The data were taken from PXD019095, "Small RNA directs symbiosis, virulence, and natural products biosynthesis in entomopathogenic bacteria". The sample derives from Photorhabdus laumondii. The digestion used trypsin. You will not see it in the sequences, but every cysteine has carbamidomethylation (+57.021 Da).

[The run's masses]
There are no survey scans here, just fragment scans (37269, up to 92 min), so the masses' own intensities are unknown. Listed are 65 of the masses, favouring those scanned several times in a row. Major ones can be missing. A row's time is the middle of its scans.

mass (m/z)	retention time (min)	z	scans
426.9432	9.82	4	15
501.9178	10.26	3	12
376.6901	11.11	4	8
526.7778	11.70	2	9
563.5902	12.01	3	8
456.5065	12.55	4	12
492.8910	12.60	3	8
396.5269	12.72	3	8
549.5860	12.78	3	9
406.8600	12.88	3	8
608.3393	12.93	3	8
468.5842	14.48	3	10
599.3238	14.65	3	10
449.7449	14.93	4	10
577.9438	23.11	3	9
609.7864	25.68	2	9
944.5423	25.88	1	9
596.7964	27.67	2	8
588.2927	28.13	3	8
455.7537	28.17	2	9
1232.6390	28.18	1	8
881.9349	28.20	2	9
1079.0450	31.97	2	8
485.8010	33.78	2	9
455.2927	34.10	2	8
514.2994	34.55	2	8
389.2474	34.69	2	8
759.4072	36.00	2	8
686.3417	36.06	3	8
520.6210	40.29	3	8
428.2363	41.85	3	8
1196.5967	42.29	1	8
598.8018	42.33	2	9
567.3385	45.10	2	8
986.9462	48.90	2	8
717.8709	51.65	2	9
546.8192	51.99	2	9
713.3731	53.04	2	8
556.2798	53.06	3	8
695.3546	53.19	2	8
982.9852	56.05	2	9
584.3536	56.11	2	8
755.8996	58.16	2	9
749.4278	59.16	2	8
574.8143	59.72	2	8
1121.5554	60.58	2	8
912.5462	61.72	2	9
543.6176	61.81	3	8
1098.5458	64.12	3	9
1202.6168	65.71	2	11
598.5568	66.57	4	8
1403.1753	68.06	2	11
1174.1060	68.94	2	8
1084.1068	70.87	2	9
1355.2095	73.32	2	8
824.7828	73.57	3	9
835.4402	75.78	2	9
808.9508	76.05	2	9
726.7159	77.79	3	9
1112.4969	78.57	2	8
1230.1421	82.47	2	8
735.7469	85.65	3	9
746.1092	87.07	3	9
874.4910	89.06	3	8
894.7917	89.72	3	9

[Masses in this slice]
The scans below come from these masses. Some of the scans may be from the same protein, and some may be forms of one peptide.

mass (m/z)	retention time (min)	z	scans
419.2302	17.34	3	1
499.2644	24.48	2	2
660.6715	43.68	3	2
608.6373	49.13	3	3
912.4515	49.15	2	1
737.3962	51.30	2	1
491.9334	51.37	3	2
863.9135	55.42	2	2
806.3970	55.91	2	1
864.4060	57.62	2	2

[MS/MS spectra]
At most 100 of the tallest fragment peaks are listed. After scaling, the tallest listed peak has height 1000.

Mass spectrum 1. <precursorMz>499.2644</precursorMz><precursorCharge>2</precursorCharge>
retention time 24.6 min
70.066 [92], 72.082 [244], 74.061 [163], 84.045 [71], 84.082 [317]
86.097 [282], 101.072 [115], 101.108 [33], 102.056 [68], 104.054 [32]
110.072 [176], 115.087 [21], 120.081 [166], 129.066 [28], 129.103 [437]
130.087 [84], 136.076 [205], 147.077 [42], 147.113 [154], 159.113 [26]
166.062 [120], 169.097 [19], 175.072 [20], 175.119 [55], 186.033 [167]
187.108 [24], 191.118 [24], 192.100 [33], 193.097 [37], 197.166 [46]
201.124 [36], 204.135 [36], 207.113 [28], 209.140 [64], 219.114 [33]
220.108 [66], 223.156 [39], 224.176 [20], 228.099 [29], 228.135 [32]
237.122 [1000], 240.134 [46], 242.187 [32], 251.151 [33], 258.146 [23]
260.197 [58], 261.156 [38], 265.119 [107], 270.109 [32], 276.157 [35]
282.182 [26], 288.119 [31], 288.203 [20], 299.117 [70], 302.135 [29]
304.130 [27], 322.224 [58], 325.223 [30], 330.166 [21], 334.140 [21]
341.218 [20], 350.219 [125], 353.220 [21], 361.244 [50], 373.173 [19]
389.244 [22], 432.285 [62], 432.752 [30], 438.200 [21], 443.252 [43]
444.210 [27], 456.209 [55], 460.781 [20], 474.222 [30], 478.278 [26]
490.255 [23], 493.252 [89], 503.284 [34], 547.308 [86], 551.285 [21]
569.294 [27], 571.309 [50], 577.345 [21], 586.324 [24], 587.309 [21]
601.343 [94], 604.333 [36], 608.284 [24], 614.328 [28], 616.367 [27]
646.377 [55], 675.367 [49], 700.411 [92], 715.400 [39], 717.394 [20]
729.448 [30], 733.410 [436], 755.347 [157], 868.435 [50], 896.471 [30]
Possible sequences:
  TYSVDATLK, probability 99%
Assigned peaks:
147.113: y1
260.197: y2
361.244: y3
432.285: y4
547.308: y5
646.377: y6
733.410: y7
896.471: y8
265.119: b2
129.103: y1-H2O
130.087: y1-NH3
242.187: y2-H2O
715.400: y7-H2O
334.140: b3-H2O
74.061: a1
237.122: a2
490.255: prec-H2O++
159.113: internal-SV-CO
169.097: internal-SV-H2O
187.108: internal-SV
270.109: internal-DAT-H2O
288.119: internal-DAT
302.135: internal-SVD
373.173: internal-SVDA
72.082: immonium V
84.082: immonium K-NH3
86.097: immonium L/I
101.108: immonium K
136.076: immonium Y

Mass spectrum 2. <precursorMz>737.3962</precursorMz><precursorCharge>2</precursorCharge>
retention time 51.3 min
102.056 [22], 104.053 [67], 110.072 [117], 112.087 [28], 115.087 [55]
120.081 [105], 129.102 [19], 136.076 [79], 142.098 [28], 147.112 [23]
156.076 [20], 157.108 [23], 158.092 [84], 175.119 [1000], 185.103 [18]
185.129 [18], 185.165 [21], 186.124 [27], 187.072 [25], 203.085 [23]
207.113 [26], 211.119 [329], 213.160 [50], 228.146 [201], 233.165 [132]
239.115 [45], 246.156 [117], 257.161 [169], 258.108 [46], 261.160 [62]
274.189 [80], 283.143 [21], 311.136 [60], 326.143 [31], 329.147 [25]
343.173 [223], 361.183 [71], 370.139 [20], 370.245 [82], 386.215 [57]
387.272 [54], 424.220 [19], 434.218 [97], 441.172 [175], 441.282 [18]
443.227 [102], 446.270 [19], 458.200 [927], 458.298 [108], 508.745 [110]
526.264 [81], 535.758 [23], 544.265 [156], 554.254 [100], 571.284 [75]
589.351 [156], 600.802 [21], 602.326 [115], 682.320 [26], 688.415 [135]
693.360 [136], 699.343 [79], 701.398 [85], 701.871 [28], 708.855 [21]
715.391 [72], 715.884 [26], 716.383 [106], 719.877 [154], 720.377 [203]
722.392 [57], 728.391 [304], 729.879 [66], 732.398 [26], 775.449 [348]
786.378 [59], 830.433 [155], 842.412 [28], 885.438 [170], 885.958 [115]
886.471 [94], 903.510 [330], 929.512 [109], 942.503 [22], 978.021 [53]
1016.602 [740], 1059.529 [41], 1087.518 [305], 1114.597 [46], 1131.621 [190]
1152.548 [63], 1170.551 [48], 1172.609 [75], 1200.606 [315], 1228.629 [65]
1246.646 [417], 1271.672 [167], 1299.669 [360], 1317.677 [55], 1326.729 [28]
Possible sequences:
  ARDDLQSVMALVR, probability 99%
Assigned peaks:
175.119: y1
274.189: y2
387.272: y3
589.351: y5
688.415: y6
775.449: y7
903.510: y8
1016.602: y9
1131.621: y10
1246.646: y11
701.871: y12++
228.146: b2
343.173: b3
458.200: b4
571.284: b5
699.343: b6
786.378: b7
885.438: b8
443.227: b8++
508.745: b9++
1087.518: b10
544.265: b10++
1200.606: b11
600.802: b11++
1299.669: b12
157.108: y1-H2O
158.092: y1-NH3
257.161: y2-NH3
370.245: y3-NH3
441.282: y4-NH3
886.471: y8-NH3
1114.597: y10-NH3
1228.629: y11-H2O
693.360: y12-NH3++
211.119: b2-NH3
326.143: b3-NH3
441.172: b4-NH3
554.254: b5-NH3
682.320: b6-NH3
434.218: b8-H2O++
535.758: b10-NH3++
1059.529: a10
1172.609: a11
1271.672: a12
728.391: prec-H2O++
185.129: internal-AL
185.165: internal-LV-CO
203.085: internal-MA
213.160: internal-LV
104.053: immonium M
112.087: immonium R-NH3
Probable co-eluting peptide: EGAALGYSHGLNIVEVGEQIR [z=3] - b2 187.072, b3 258.108, b4 329.147, y5 602.326, y6 701.398, y7 830.433, y8 929.512, b12 1170.551, y12 1326.729

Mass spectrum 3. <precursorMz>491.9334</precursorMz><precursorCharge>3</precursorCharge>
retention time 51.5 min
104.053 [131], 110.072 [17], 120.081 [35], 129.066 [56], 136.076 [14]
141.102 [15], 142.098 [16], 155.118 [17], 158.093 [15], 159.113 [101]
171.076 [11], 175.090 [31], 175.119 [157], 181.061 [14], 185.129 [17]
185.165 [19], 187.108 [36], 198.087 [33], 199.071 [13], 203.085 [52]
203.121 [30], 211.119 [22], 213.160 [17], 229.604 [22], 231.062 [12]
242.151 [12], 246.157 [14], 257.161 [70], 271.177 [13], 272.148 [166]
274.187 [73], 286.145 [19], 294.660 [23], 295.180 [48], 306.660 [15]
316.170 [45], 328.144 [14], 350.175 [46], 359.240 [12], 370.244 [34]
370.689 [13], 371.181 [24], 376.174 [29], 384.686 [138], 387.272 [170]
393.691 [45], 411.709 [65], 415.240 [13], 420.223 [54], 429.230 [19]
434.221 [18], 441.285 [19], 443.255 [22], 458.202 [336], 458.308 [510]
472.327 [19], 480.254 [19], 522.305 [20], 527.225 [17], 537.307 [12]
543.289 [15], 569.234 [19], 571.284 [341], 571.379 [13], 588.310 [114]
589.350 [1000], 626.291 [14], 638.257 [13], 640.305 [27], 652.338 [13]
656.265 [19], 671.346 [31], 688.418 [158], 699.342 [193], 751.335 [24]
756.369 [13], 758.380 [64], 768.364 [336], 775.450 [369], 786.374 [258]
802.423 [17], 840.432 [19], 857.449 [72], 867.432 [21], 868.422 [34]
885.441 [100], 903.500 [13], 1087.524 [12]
The same neutral mass as scan 2, at another charge and at about the same time. Shared peaks include that scan's b8, b10, y1, y2, y3, y5, y6 and y7.
Possible sequences:
  ARDDLQSVMALVR, probability 99%
Assigned peaks:
175.119: y1
274.187: y2
387.272: y3
458.308: y4
589.350: y5
295.180: y5++
688.418: y6
775.450: y7
458.202: b4
229.604: b4++
571.284: b5
286.145: b5++
699.342: b6
350.175: b6++
786.374: b7
393.691: b7++
885.441: b8
1087.524: b10
158.093: y1-NH3
257.161: y2-NH3
370.244: y3-NH3
441.285: y4-NH3
443.255: y8-H2O++
211.119: b2-NH3
768.364: b7-H2O
384.686: b7-H2O++
867.432: b8-H2O
868.422: b8-NH3
434.221: b8-H2O++
543.289: a5
671.346: a6
758.380: a7
857.449: a8
159.113: internal-SV-CO
175.090: internal-MA-CO
185.129: internal-AL
185.165: internal-LV-CO
187.108: internal-SV
203.085: internal-MA
213.160: internal-LV
231.062: internal-DD
242.151: internal-LQ
316.170: internal-MAL
415.240: internal-VMAL
104.053: immonium M

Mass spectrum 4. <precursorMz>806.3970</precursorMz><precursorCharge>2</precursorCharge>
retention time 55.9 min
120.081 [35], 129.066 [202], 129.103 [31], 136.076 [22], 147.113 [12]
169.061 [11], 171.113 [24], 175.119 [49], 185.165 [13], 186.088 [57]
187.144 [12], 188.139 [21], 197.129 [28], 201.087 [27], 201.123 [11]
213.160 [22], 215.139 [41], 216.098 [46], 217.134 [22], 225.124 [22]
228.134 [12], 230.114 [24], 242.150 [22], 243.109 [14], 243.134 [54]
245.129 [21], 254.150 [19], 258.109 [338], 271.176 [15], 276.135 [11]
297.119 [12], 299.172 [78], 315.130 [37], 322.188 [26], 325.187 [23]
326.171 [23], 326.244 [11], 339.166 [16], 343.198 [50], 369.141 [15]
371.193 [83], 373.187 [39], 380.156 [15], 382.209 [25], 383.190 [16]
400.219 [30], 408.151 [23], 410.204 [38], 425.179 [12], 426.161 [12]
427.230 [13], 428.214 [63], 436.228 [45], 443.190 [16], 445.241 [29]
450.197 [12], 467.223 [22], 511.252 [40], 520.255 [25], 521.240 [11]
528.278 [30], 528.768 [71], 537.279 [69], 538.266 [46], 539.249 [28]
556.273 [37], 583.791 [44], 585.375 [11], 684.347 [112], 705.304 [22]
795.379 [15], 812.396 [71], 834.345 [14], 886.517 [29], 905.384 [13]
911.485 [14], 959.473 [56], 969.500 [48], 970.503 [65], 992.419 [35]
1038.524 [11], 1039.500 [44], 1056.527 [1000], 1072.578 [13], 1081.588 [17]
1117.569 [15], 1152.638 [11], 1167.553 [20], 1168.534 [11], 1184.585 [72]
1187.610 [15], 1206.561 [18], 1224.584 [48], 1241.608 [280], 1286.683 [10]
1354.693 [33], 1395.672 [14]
Possible sequences:
  GAELGQPFQFTNFR, probability 99%
Assigned peaks:
175.119: y1
322.188: y2
436.228: y3
537.279: y4
684.347: y5
959.473: y7
1056.527: y8
528.768: y8++
1184.585: y9
1241.608: y10
1354.693: y11
129.066: b2
258.109: b3
371.193: b4
428.214: b5
556.273: b6
520.255: y4-NH3
795.379: y6-NH3
1038.524: y8-H2O
1039.500: y8-NH3
1167.553: y9-NH3
583.791: y9-H2O++
1224.584: y10-NH3
410.204: b5-H2O
538.266: b6-H2O
539.249: b6-NH3
230.114: a3
343.198: a4
400.219: a5
528.278: a6
171.113: internal-LG
186.088: internal-GQ
201.087: internal-AE
215.139: internal-EL-CO
216.098: internal-TN
217.134: internal-PF-CO
225.124: internal-EL-H2O
243.134: internal-EL
245.129: internal-PF
276.135: internal-FQ
299.172: internal-LGQ
373.187: internal-QPF
120.081: immonium F

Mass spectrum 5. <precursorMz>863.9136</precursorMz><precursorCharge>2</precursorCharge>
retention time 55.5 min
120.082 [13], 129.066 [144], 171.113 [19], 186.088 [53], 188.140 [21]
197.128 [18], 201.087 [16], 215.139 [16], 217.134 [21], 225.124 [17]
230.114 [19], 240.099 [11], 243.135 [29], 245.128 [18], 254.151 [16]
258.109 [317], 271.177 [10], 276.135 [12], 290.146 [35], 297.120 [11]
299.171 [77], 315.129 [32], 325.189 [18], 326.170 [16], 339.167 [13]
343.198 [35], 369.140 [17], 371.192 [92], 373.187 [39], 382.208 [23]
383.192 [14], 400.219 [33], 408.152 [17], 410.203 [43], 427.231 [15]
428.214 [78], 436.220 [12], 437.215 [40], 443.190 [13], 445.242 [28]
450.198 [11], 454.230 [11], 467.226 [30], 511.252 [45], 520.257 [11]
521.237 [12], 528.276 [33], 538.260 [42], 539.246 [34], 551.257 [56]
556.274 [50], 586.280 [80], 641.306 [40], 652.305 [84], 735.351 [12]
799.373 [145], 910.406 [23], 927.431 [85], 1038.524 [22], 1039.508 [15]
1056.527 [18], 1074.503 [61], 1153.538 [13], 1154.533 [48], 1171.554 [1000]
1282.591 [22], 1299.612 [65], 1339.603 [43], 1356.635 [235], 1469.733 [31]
Compared with scan 4, this peptide measures about 115.03 Da heavier. Shared peaks include scan 4's b2, b3, b4, b5 and b6. Moved by the same mass: that scan's y1 to 290.146 (y2 here), y2 to 437.215 (y3 here), y3 to 551.257 (y4 here), y4 to 652.305 (y5 here), y5 to 799.373 (y6 here).
Possible sequences:
  GAELGQPFQFTNFRD, probability 99%
Assigned peaks:
290.146: y2
437.215: y3
551.257: y4
652.305: y5
799.373: y6
927.431: y7
1074.503: y8
1171.554: y9
586.280: y9++
1299.612: y10
1356.635: y11
129.066: b2
258.109: b3
371.192: b4
428.214: b5
556.274: b6
1153.538: y9-H2O
1154.533: y9-NH3
1282.591: y10-NH3
641.306: y10-H2O++
1339.603: y11-NH3
240.099: b3-H2O
410.203: b5-H2O
538.260: b6-H2O
539.246: b6-NH3
230.114: a3
343.198: a4
400.219: a5
528.276: a6
171.113: internal-LG
186.088: internal-GQ
201.087: internal-AE
215.139: internal-EL-CO
217.134: internal-PF-CO
225.124: internal-EL-H2O
243.135: internal-EL
245.128: internal-PF
276.135: internal-FQ
299.171: internal-LGQ
373.187: internal-QPF
520.257: internal-PFQF
735.351: internal-PFQFTN
120.082: immonium F

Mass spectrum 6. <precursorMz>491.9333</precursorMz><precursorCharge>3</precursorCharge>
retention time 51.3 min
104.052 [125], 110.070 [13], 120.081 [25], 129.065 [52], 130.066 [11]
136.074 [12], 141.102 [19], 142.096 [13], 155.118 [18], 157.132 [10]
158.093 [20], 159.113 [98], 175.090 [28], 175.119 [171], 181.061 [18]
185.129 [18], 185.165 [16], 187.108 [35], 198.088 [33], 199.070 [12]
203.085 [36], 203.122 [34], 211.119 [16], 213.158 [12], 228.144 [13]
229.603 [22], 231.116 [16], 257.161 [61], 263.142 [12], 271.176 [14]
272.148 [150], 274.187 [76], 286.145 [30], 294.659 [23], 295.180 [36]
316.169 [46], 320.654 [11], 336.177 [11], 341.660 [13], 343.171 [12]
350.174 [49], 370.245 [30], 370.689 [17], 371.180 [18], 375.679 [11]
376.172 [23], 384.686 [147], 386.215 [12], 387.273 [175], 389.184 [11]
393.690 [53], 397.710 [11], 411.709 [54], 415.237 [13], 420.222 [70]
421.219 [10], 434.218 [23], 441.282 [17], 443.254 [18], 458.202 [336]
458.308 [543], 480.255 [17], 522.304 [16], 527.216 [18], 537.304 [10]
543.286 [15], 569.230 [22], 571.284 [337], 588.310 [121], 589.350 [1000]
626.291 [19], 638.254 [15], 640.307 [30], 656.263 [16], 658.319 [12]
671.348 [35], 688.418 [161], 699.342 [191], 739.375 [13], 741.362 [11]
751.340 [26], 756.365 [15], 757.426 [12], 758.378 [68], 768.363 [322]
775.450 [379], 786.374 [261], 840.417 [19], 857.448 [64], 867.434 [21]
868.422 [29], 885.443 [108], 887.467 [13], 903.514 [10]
The same neutral mass as scan 2, in a different charge state and at about the same time. Shared peaks include scan 2's b8, y1, y2, y3, y5, y6, y7 and y8.
Possible sequences:
  ARDDLQSVMALVR, probability 99%
Assigned peaks:
175.119: y1
274.187: y2
387.273: y3
458.308: y4
589.350: y5
295.180: y5++
688.418: y6
775.450: y7
903.514: y8
228.144: b2
343.171: b3
458.202: b4
229.603: b4++
571.284: b5
286.145: b5++
699.342: b6
350.174: b6++
786.374: b7
393.690: b7++
885.443: b8
158.093: y1-NH3
257.161: y2-NH3
370.245: y3-NH3
441.282: y4-NH3
443.254: y8-H2O++
211.119: b2-NH3
341.660: b6-NH3++
768.363: b7-H2O
384.686: b7-H2O++
867.434: b8-H2O
868.422: b8-NH3
434.218: b8-H2O++
543.286: a5
671.348: a6
758.378: a7
857.448: a8
157.132: internal-AL-CO
159.113: internal-SV-CO
175.090: internal-MA-CO
185.129: internal-AL
185.165: internal-LV-CO
187.108: internal-SV
203.085: internal-MA
203.122: internal-VM-CO
213.158: internal-LV
231.116: internal-VM
316.169: internal-MAL
389.184: internal-SVMA
415.237: internal-VMAL
104.052: immonium M

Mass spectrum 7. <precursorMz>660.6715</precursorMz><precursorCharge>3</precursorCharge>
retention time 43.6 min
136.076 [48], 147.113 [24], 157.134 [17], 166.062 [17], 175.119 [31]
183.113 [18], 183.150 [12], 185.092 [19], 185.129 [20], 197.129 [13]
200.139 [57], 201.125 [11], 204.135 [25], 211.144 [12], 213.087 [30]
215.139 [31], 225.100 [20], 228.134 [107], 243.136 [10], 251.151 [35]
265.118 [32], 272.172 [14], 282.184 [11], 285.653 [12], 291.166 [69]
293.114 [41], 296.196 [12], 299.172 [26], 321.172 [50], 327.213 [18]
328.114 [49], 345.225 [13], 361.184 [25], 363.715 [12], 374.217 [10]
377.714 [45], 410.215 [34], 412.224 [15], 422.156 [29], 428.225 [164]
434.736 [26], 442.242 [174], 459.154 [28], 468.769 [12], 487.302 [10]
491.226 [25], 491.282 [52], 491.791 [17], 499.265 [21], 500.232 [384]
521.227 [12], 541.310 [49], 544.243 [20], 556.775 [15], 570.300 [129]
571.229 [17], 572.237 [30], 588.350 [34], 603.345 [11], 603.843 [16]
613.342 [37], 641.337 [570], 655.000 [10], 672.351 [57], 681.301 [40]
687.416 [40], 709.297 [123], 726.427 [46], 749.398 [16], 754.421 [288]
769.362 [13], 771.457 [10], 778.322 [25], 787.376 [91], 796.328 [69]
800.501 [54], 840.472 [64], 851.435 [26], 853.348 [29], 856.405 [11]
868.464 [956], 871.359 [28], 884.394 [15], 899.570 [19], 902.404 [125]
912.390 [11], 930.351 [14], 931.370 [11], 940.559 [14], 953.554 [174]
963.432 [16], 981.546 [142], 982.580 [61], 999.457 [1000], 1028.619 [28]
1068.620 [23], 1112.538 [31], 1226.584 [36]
Possible sequences:
  RGIDGAALNIPDDMLHSGK, probability 99%
Assigned peaks:
147.113: y1
204.135: y2
291.166: y3
428.225: y4
541.310: y5
672.351: y6
787.376: y7
902.404: y8
999.457: y9
500.232: y9++
1112.538: y10
556.775: y10++
1226.584: y11
327.213: b3
442.242: b4
499.265: b5
570.300: b6
285.653: b6++
641.337: b7
321.172: b7++
754.421: b8
377.714: b8++
868.464: b9
434.736: b9++
981.546: b10
491.282: b10++
410.215: y4-H2O
769.362: y7-H2O
884.394: y8-H2O
491.226: y9-H2O++
851.435: b9-NH3
613.342: a7
726.427: a8
840.472: a9
953.554: a10
655.000: prec-NH3+++
157.134: internal-AL-CO
183.150: internal-IP-CO
185.092: internal-PD-CO
185.129: internal-AL
200.139: internal-LN-CO
211.144: internal-IP
213.087: internal-PD
225.100: internal-HS
228.134: internal-LN
251.151: internal-LH
299.172: internal-ALN
328.114: internal-PDD
459.154: internal-PDDM
572.237: internal-PDDML
709.297: internal-PDDMLH
491.791: b10++ isotope

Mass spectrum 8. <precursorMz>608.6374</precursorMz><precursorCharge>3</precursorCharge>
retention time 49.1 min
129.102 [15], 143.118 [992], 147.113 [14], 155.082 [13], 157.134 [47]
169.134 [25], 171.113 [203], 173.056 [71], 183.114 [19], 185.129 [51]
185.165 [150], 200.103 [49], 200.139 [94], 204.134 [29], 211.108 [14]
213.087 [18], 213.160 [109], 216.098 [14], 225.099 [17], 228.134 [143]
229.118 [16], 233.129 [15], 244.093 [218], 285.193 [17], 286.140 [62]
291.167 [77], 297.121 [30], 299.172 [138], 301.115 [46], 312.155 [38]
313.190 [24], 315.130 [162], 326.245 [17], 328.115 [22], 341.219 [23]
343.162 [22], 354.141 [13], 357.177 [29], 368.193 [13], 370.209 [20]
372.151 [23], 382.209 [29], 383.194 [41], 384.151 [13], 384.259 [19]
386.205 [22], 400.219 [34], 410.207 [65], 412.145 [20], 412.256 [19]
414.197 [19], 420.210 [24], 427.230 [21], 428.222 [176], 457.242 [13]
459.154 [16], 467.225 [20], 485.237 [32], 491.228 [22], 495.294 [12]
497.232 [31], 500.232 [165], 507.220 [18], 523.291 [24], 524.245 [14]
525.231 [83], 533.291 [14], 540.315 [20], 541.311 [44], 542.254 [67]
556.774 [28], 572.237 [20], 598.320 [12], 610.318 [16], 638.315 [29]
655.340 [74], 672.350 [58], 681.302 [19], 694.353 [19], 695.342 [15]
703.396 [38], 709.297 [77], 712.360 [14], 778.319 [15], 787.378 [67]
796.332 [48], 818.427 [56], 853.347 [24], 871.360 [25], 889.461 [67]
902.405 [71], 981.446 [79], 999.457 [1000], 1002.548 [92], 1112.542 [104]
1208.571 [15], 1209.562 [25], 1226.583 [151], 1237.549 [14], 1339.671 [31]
Against scan 7, this peptide measures about 156.10 Da lighter. The peaks in common include scan 7's y6, y7, y8, y9, y9++, y10, y10++ and y11. Moved by the same mass: that scan's b3 to 171.113 (b2 here), b4 to 286.140 (b3 here), b5 to 343.162 (b4 here), b6 to 414.197 (b5 here), b7 to 485.237 (b6 here).
Possible sequences:
  GIDGAALNIPDDMLHSGK, probability 99%
Assigned peaks:
147.113: y1
204.134: y2
291.167: y3
428.222: y4
541.311: y5
672.350: y6
787.378: y7
902.405: y8
999.457: y9
500.232: y9++
1112.542: y10
556.774: y10++
1226.583: y11
1339.671: y12
171.113: b2
286.140: b3
343.162: b4
414.197: b5
485.237: b6
598.320: b7
712.360: b8
129.102: y1-H2O
981.446: y9-H2O
491.228: y9-H2O++
1208.571: y11-H2O
1209.562: y11-NH3
467.225: b6-H2O
694.353: b8-H2O
695.342: b8-NH3
143.118: a2
386.205: a5
457.242: a6
157.134: internal-AL-CO
173.056: internal-DG
185.129: internal-AL
200.103: internal-GAA
200.139: internal-LN-CO
213.087: internal-PD
225.099: internal-HS
228.134: internal-LN
229.118: internal-ID
244.093: internal-DGA
299.172: internal-ALN
313.190: internal-GAAL
315.130: internal-DGAA
328.115: internal-PDD
341.219: internal-LNI
357.177: internal-IDGA
370.209: internal-AALN
412.256: internal-ALNI
459.154: internal-PDDM
572.237: internal-PDDML
709.297: internal-PDDMLH
Probable co-eluting peptide: LVLADGLIDASK [z=2] - b2 213.160, b3 326.245, y4 420.210, y5 533.291, y7 703.396, y8 818.427, y9 889.461, y10 1002.548

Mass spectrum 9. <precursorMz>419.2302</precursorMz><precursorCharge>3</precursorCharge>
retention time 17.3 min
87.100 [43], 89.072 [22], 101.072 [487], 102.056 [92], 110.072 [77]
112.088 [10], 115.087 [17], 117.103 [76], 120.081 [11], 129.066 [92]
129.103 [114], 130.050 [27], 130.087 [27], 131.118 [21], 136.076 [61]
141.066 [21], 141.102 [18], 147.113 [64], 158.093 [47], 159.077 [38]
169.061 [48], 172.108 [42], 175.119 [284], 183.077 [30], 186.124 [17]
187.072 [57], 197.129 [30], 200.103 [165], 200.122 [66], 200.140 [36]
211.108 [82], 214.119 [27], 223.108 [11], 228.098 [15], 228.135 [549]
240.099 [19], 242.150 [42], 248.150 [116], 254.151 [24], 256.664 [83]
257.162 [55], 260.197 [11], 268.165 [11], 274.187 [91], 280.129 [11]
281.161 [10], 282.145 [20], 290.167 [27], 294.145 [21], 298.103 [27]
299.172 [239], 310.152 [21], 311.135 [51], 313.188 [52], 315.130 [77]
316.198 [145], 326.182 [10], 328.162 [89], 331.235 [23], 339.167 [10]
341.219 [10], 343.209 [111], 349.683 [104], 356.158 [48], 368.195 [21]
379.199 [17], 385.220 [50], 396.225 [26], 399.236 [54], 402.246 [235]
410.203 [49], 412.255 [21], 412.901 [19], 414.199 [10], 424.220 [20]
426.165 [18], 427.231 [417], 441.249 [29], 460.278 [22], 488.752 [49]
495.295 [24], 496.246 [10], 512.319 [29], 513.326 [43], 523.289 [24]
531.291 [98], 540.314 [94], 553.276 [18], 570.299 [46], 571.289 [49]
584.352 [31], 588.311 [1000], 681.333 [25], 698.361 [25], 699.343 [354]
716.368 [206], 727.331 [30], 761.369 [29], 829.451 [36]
Possible sequences:
  VQAQIQGEQVR, probability 99%
Assigned peaks:
175.119: y1
274.187: y2
402.246: y3
531.291: y4
588.311: y5
716.368: y6
829.451: y7
228.135: b2
299.172: b3
427.231: b4
540.314: b5
158.093: y1-NH3
257.162: y2-NH3
385.220: y3-NH3
570.299: y5-H2O
571.289: y5-NH3
698.361: y6-H2O
699.343: y6-NH3
349.683: y6-H2O++
211.108: b2-NH3
281.161: b3-H2O
282.145: b3-NH3
410.203: b4-NH3
523.289: b5-NH3
200.140: a2
399.236: a4
512.319: a5
159.077: internal-GE-CO
169.061: internal-GE-H2O
172.108: internal-QA-CO
187.072: internal-GE
200.103: internal-QA
242.150: internal-QI
313.188: internal-AQI
315.130: internal-QGE
328.162: internal-QAQ
414.199: internal-GEQV
441.249: internal-QAQI
101.072: immonium Q
102.056: immonium E
112.088: immonium R-NH3

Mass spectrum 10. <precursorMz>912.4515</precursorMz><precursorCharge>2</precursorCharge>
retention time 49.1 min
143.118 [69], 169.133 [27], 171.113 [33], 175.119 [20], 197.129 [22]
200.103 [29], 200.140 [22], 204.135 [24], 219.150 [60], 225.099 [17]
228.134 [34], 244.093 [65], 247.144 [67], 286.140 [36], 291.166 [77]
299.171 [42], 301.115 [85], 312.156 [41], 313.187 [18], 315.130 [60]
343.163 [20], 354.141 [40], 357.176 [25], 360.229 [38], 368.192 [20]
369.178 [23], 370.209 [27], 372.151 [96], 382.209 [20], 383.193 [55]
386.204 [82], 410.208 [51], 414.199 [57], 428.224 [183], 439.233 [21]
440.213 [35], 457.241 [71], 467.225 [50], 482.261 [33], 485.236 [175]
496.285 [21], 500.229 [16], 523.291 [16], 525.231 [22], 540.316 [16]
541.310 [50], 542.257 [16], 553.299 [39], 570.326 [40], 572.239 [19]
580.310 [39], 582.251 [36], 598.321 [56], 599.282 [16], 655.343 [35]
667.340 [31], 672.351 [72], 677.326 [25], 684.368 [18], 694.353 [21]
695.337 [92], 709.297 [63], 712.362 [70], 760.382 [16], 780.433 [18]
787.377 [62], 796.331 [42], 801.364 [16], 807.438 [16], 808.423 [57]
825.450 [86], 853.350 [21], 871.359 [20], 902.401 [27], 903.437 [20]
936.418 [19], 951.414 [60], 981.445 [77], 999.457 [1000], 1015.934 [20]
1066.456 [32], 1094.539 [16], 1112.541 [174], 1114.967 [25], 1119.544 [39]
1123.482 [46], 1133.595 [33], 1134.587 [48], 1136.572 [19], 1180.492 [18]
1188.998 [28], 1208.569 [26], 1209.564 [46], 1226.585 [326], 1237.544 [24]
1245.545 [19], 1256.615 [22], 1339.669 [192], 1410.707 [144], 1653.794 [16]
Same neutral mass as scan 8, at another charge and at about the same time. Shared peaks include scan 8's y6, y7, y8, y9, y9++, y10, y11 and y12.
Possible sequences:
  GIDGAALNIPDDMLHSGK, probability 99%
Assigned peaks:
204.135: y2
291.166: y3
428.224: y4
541.310: y5
672.351: y6
787.377: y7
902.401: y8
999.457: y9
500.229: y9++
1112.541: y10
1226.585: y11
1339.669: y12
1410.707: y13
1653.794: y16
171.113: b2
286.140: b3
343.163: b4
414.199: b5
485.236: b6
598.321: b7
712.362: b8
825.450: b9
981.445: y9-H2O
1094.539: y10-H2O
1208.569: y11-H2O
1209.564: y11-NH3
467.225: b6-H2O
580.310: b7-H2O
694.353: b8-H2O
695.337: b8-NH3
807.438: b9-H2O
808.423: b9-NH3
143.118: a2
386.204: a5
457.241: a6
570.326: a7
684.368: a8
200.103: internal-GAA
200.140: internal-LN-CO
225.099: internal-HS
228.134: internal-LN
244.093: internal-DGA
299.171: internal-ALN
313.187: internal-GAAL
315.130: internal-DGAA
357.176: internal-IDGA
370.209: internal-AALN
440.213: internal-NIPD
572.239: internal-PDDML
709.297: internal-PDDMLH

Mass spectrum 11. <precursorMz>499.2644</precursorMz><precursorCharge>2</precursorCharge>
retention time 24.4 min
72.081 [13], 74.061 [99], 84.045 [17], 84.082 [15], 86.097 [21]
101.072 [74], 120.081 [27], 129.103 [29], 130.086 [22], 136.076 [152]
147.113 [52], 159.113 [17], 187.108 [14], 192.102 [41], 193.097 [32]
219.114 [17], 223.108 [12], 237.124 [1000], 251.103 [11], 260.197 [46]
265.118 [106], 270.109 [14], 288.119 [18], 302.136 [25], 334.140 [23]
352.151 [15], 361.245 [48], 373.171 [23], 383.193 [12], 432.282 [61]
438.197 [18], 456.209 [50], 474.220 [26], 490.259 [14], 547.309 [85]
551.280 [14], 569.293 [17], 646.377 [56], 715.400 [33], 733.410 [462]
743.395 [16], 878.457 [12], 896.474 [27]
Same precursor as scan 1 and at about the same time. The peaks in common include scan 1's y1, y2, y3, y4, y5, y6, y7 and y8.
Possible sequences:
  TYSVDATLK, probability 99%
Assigned peaks:
147.113: y1
260.197: y2
361.245: y3
432.282: y4
547.309: y5
646.377: y6
733.410: y7
896.474: y8
265.118: b2
352.151: b3
129.103: y1-H2O
130.086: y1-NH3
715.400: y7-H2O
878.457: y8-H2O
334.140: b3-H2O
74.061: a1
237.124: a2
490.259: prec-H2O++
159.113: internal-SV-CO
187.108: internal-SV
223.108: internal-YS-CO
251.103: internal-YS
270.109: internal-DAT-H2O
288.119: internal-DAT
302.136: internal-SVD
373.171: internal-SVDA
72.081: immonium V
84.082: immonium K-NH3
86.097: immonium L/I
136.076: immonium Y

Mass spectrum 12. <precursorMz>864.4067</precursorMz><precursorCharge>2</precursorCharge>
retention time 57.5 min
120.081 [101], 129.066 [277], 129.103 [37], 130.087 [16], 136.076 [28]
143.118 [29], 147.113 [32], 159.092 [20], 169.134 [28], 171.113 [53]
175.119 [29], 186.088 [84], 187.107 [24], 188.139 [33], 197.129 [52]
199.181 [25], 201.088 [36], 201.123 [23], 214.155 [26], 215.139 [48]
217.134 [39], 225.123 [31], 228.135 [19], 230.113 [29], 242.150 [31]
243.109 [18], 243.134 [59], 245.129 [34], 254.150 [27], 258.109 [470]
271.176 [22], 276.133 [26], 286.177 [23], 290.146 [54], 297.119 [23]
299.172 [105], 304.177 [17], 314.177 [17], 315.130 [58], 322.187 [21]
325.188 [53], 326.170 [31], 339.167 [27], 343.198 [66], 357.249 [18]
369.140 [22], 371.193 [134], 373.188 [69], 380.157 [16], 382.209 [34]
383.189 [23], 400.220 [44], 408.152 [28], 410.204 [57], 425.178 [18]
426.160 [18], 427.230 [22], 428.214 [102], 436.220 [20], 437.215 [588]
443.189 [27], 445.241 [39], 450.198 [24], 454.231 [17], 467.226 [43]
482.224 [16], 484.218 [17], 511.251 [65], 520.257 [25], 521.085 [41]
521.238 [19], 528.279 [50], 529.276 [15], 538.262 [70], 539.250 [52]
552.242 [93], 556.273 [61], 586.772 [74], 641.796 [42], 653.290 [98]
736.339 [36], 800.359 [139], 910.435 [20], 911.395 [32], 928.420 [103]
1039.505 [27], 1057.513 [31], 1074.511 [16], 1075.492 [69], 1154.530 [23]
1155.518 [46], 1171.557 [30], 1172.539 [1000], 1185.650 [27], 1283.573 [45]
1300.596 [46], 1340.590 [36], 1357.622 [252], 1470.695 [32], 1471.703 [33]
Against scan 5, the neutral mass is about 0.99 Da heavier. Recurring here: that scan's b2, b3, b4, b5, b6, y2 and y3. Moved by the same mass, divided by the ion's charge: that scan's y4 to 552.242, y5 to 653.290, y6 to 800.359, y9 to 1172.539, y9++ to 586.772.
Possible sequences:
  GAELGQPFQFTN[Deamidated]FRD, probability 99%
Assigned peaks:
290.146: y2
437.215: y3
552.242: y4
653.290: y5
800.359: y6
1172.539: y9
586.772: y9++
1300.596: y10
1357.622: y11
1470.695: y12
129.066: b2
258.109: b3
371.193: b4
428.214: b5
556.273: b6
1154.530: y9-H2O
1155.518: y9-NH3
1283.573: y10-NH3
641.796: y10-H2O++
1340.590: y11-NH3
410.204: b5-H2O
539.250: b6-NH3
910.435: b9-H2O
1057.513: b10-H2O
230.113: a3
343.198: a4
400.220: a5
528.279: a6
143.118: internal-LG-CO
171.113: internal-LG
186.088: internal-GQ
201.088: internal-AE
215.139: internal-EL-CO
217.134: internal-PF-CO
225.123: internal-EL-H2O
243.134: internal-EL
245.129: internal-PF
276.133: internal-FQ
299.172: internal-LGQ
304.177: internal-FR
373.188: internal-QPF
520.257: internal-PFQF
736.339: internal-PFQFTN[Deamidated]
120.081: immonium F
529.276: a6 isotope
1471.703: y12 isotope

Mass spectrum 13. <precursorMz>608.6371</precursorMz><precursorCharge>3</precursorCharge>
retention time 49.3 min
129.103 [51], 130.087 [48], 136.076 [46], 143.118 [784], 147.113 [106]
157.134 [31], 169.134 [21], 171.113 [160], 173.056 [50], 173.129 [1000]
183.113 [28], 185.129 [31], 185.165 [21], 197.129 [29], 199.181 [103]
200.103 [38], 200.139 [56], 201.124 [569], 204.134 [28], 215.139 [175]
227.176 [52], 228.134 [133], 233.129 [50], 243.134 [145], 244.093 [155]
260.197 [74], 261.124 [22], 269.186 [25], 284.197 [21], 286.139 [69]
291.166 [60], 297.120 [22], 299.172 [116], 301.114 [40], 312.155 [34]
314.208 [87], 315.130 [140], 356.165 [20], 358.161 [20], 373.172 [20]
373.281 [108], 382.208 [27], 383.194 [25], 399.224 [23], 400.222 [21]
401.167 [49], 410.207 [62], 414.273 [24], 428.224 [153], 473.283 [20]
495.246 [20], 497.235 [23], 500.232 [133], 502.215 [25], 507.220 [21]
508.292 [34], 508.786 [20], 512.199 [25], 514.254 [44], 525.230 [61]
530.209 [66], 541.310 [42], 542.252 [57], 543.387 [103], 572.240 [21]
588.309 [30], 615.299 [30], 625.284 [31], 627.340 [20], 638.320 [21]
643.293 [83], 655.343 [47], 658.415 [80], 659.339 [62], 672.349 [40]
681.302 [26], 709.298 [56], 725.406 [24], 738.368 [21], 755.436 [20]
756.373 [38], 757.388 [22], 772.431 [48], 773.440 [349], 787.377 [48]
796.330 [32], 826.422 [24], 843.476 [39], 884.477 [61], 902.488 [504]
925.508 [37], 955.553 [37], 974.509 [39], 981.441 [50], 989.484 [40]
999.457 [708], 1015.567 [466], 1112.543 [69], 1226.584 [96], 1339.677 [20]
The same precursor as scan 8 and at about the same time. Recurring here: scan 8's y5, y6, y7, y9, y9++, y10, y11 and y12.
Possible sequences:
  GIDGAALNIPDDMLHSGK, probability 99%
Assigned peaks:
147.113: y1
204.134: y2
291.166: y3
428.224: y4
541.310: y5
672.349: y6
787.377: y7
999.457: y9
500.232: y9++
1112.543: y10
1226.584: y11
1339.677: y12
171.113: b2
286.139: b3
129.103: y1-H2O
130.087: y1-NH3
981.441: y9-H2O
143.118: a2
200.103: internal-GAA
244.093: internal-DGA
299.172: internal-ALN
315.130: internal-DGAA
572.240: internal-PDDML
709.298: internal-PDDMLH
Probable co-eluting peptide: EIMALADLANR [z=2] - b2 243.134, y4 473.283, y5 588.309, y6 659.339, y7 772.431, y8 843.476, y9 974.509

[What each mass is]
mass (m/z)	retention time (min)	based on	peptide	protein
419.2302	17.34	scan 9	VQAQIQGEQVR	plu3881
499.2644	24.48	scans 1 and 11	TYSVDATLK	plu3881
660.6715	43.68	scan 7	RGIDGAALNIPDDMLHSGK	plu3881
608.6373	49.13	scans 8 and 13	GIDGAALNIPDDMLHSGK	plu3881
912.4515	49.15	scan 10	GIDGAALNIPDDMLHSGK	plu3881
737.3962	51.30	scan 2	ARDDLQSVMALVR	plu3881
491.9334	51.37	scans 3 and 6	ARDDLQSVMALVR	plu3881
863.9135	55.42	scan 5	GAELGQPFQFTNFRD	plu3881
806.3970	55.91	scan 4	GAELGQPFQFTNFR	plu3881
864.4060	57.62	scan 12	GAELGQPFQFTN[Deamidated]FRD	plu3881

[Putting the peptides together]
- Scans 1, 2, 3, 4, 5, 6, 7, 8, 9, 10, 11, 12 and 13: 7 peptides of Nucleotide-binding protein plu3881 (plu3881, Q7N0K1). These scans cover residues 72-99, 121-131 and 136-163 of its 163 residues.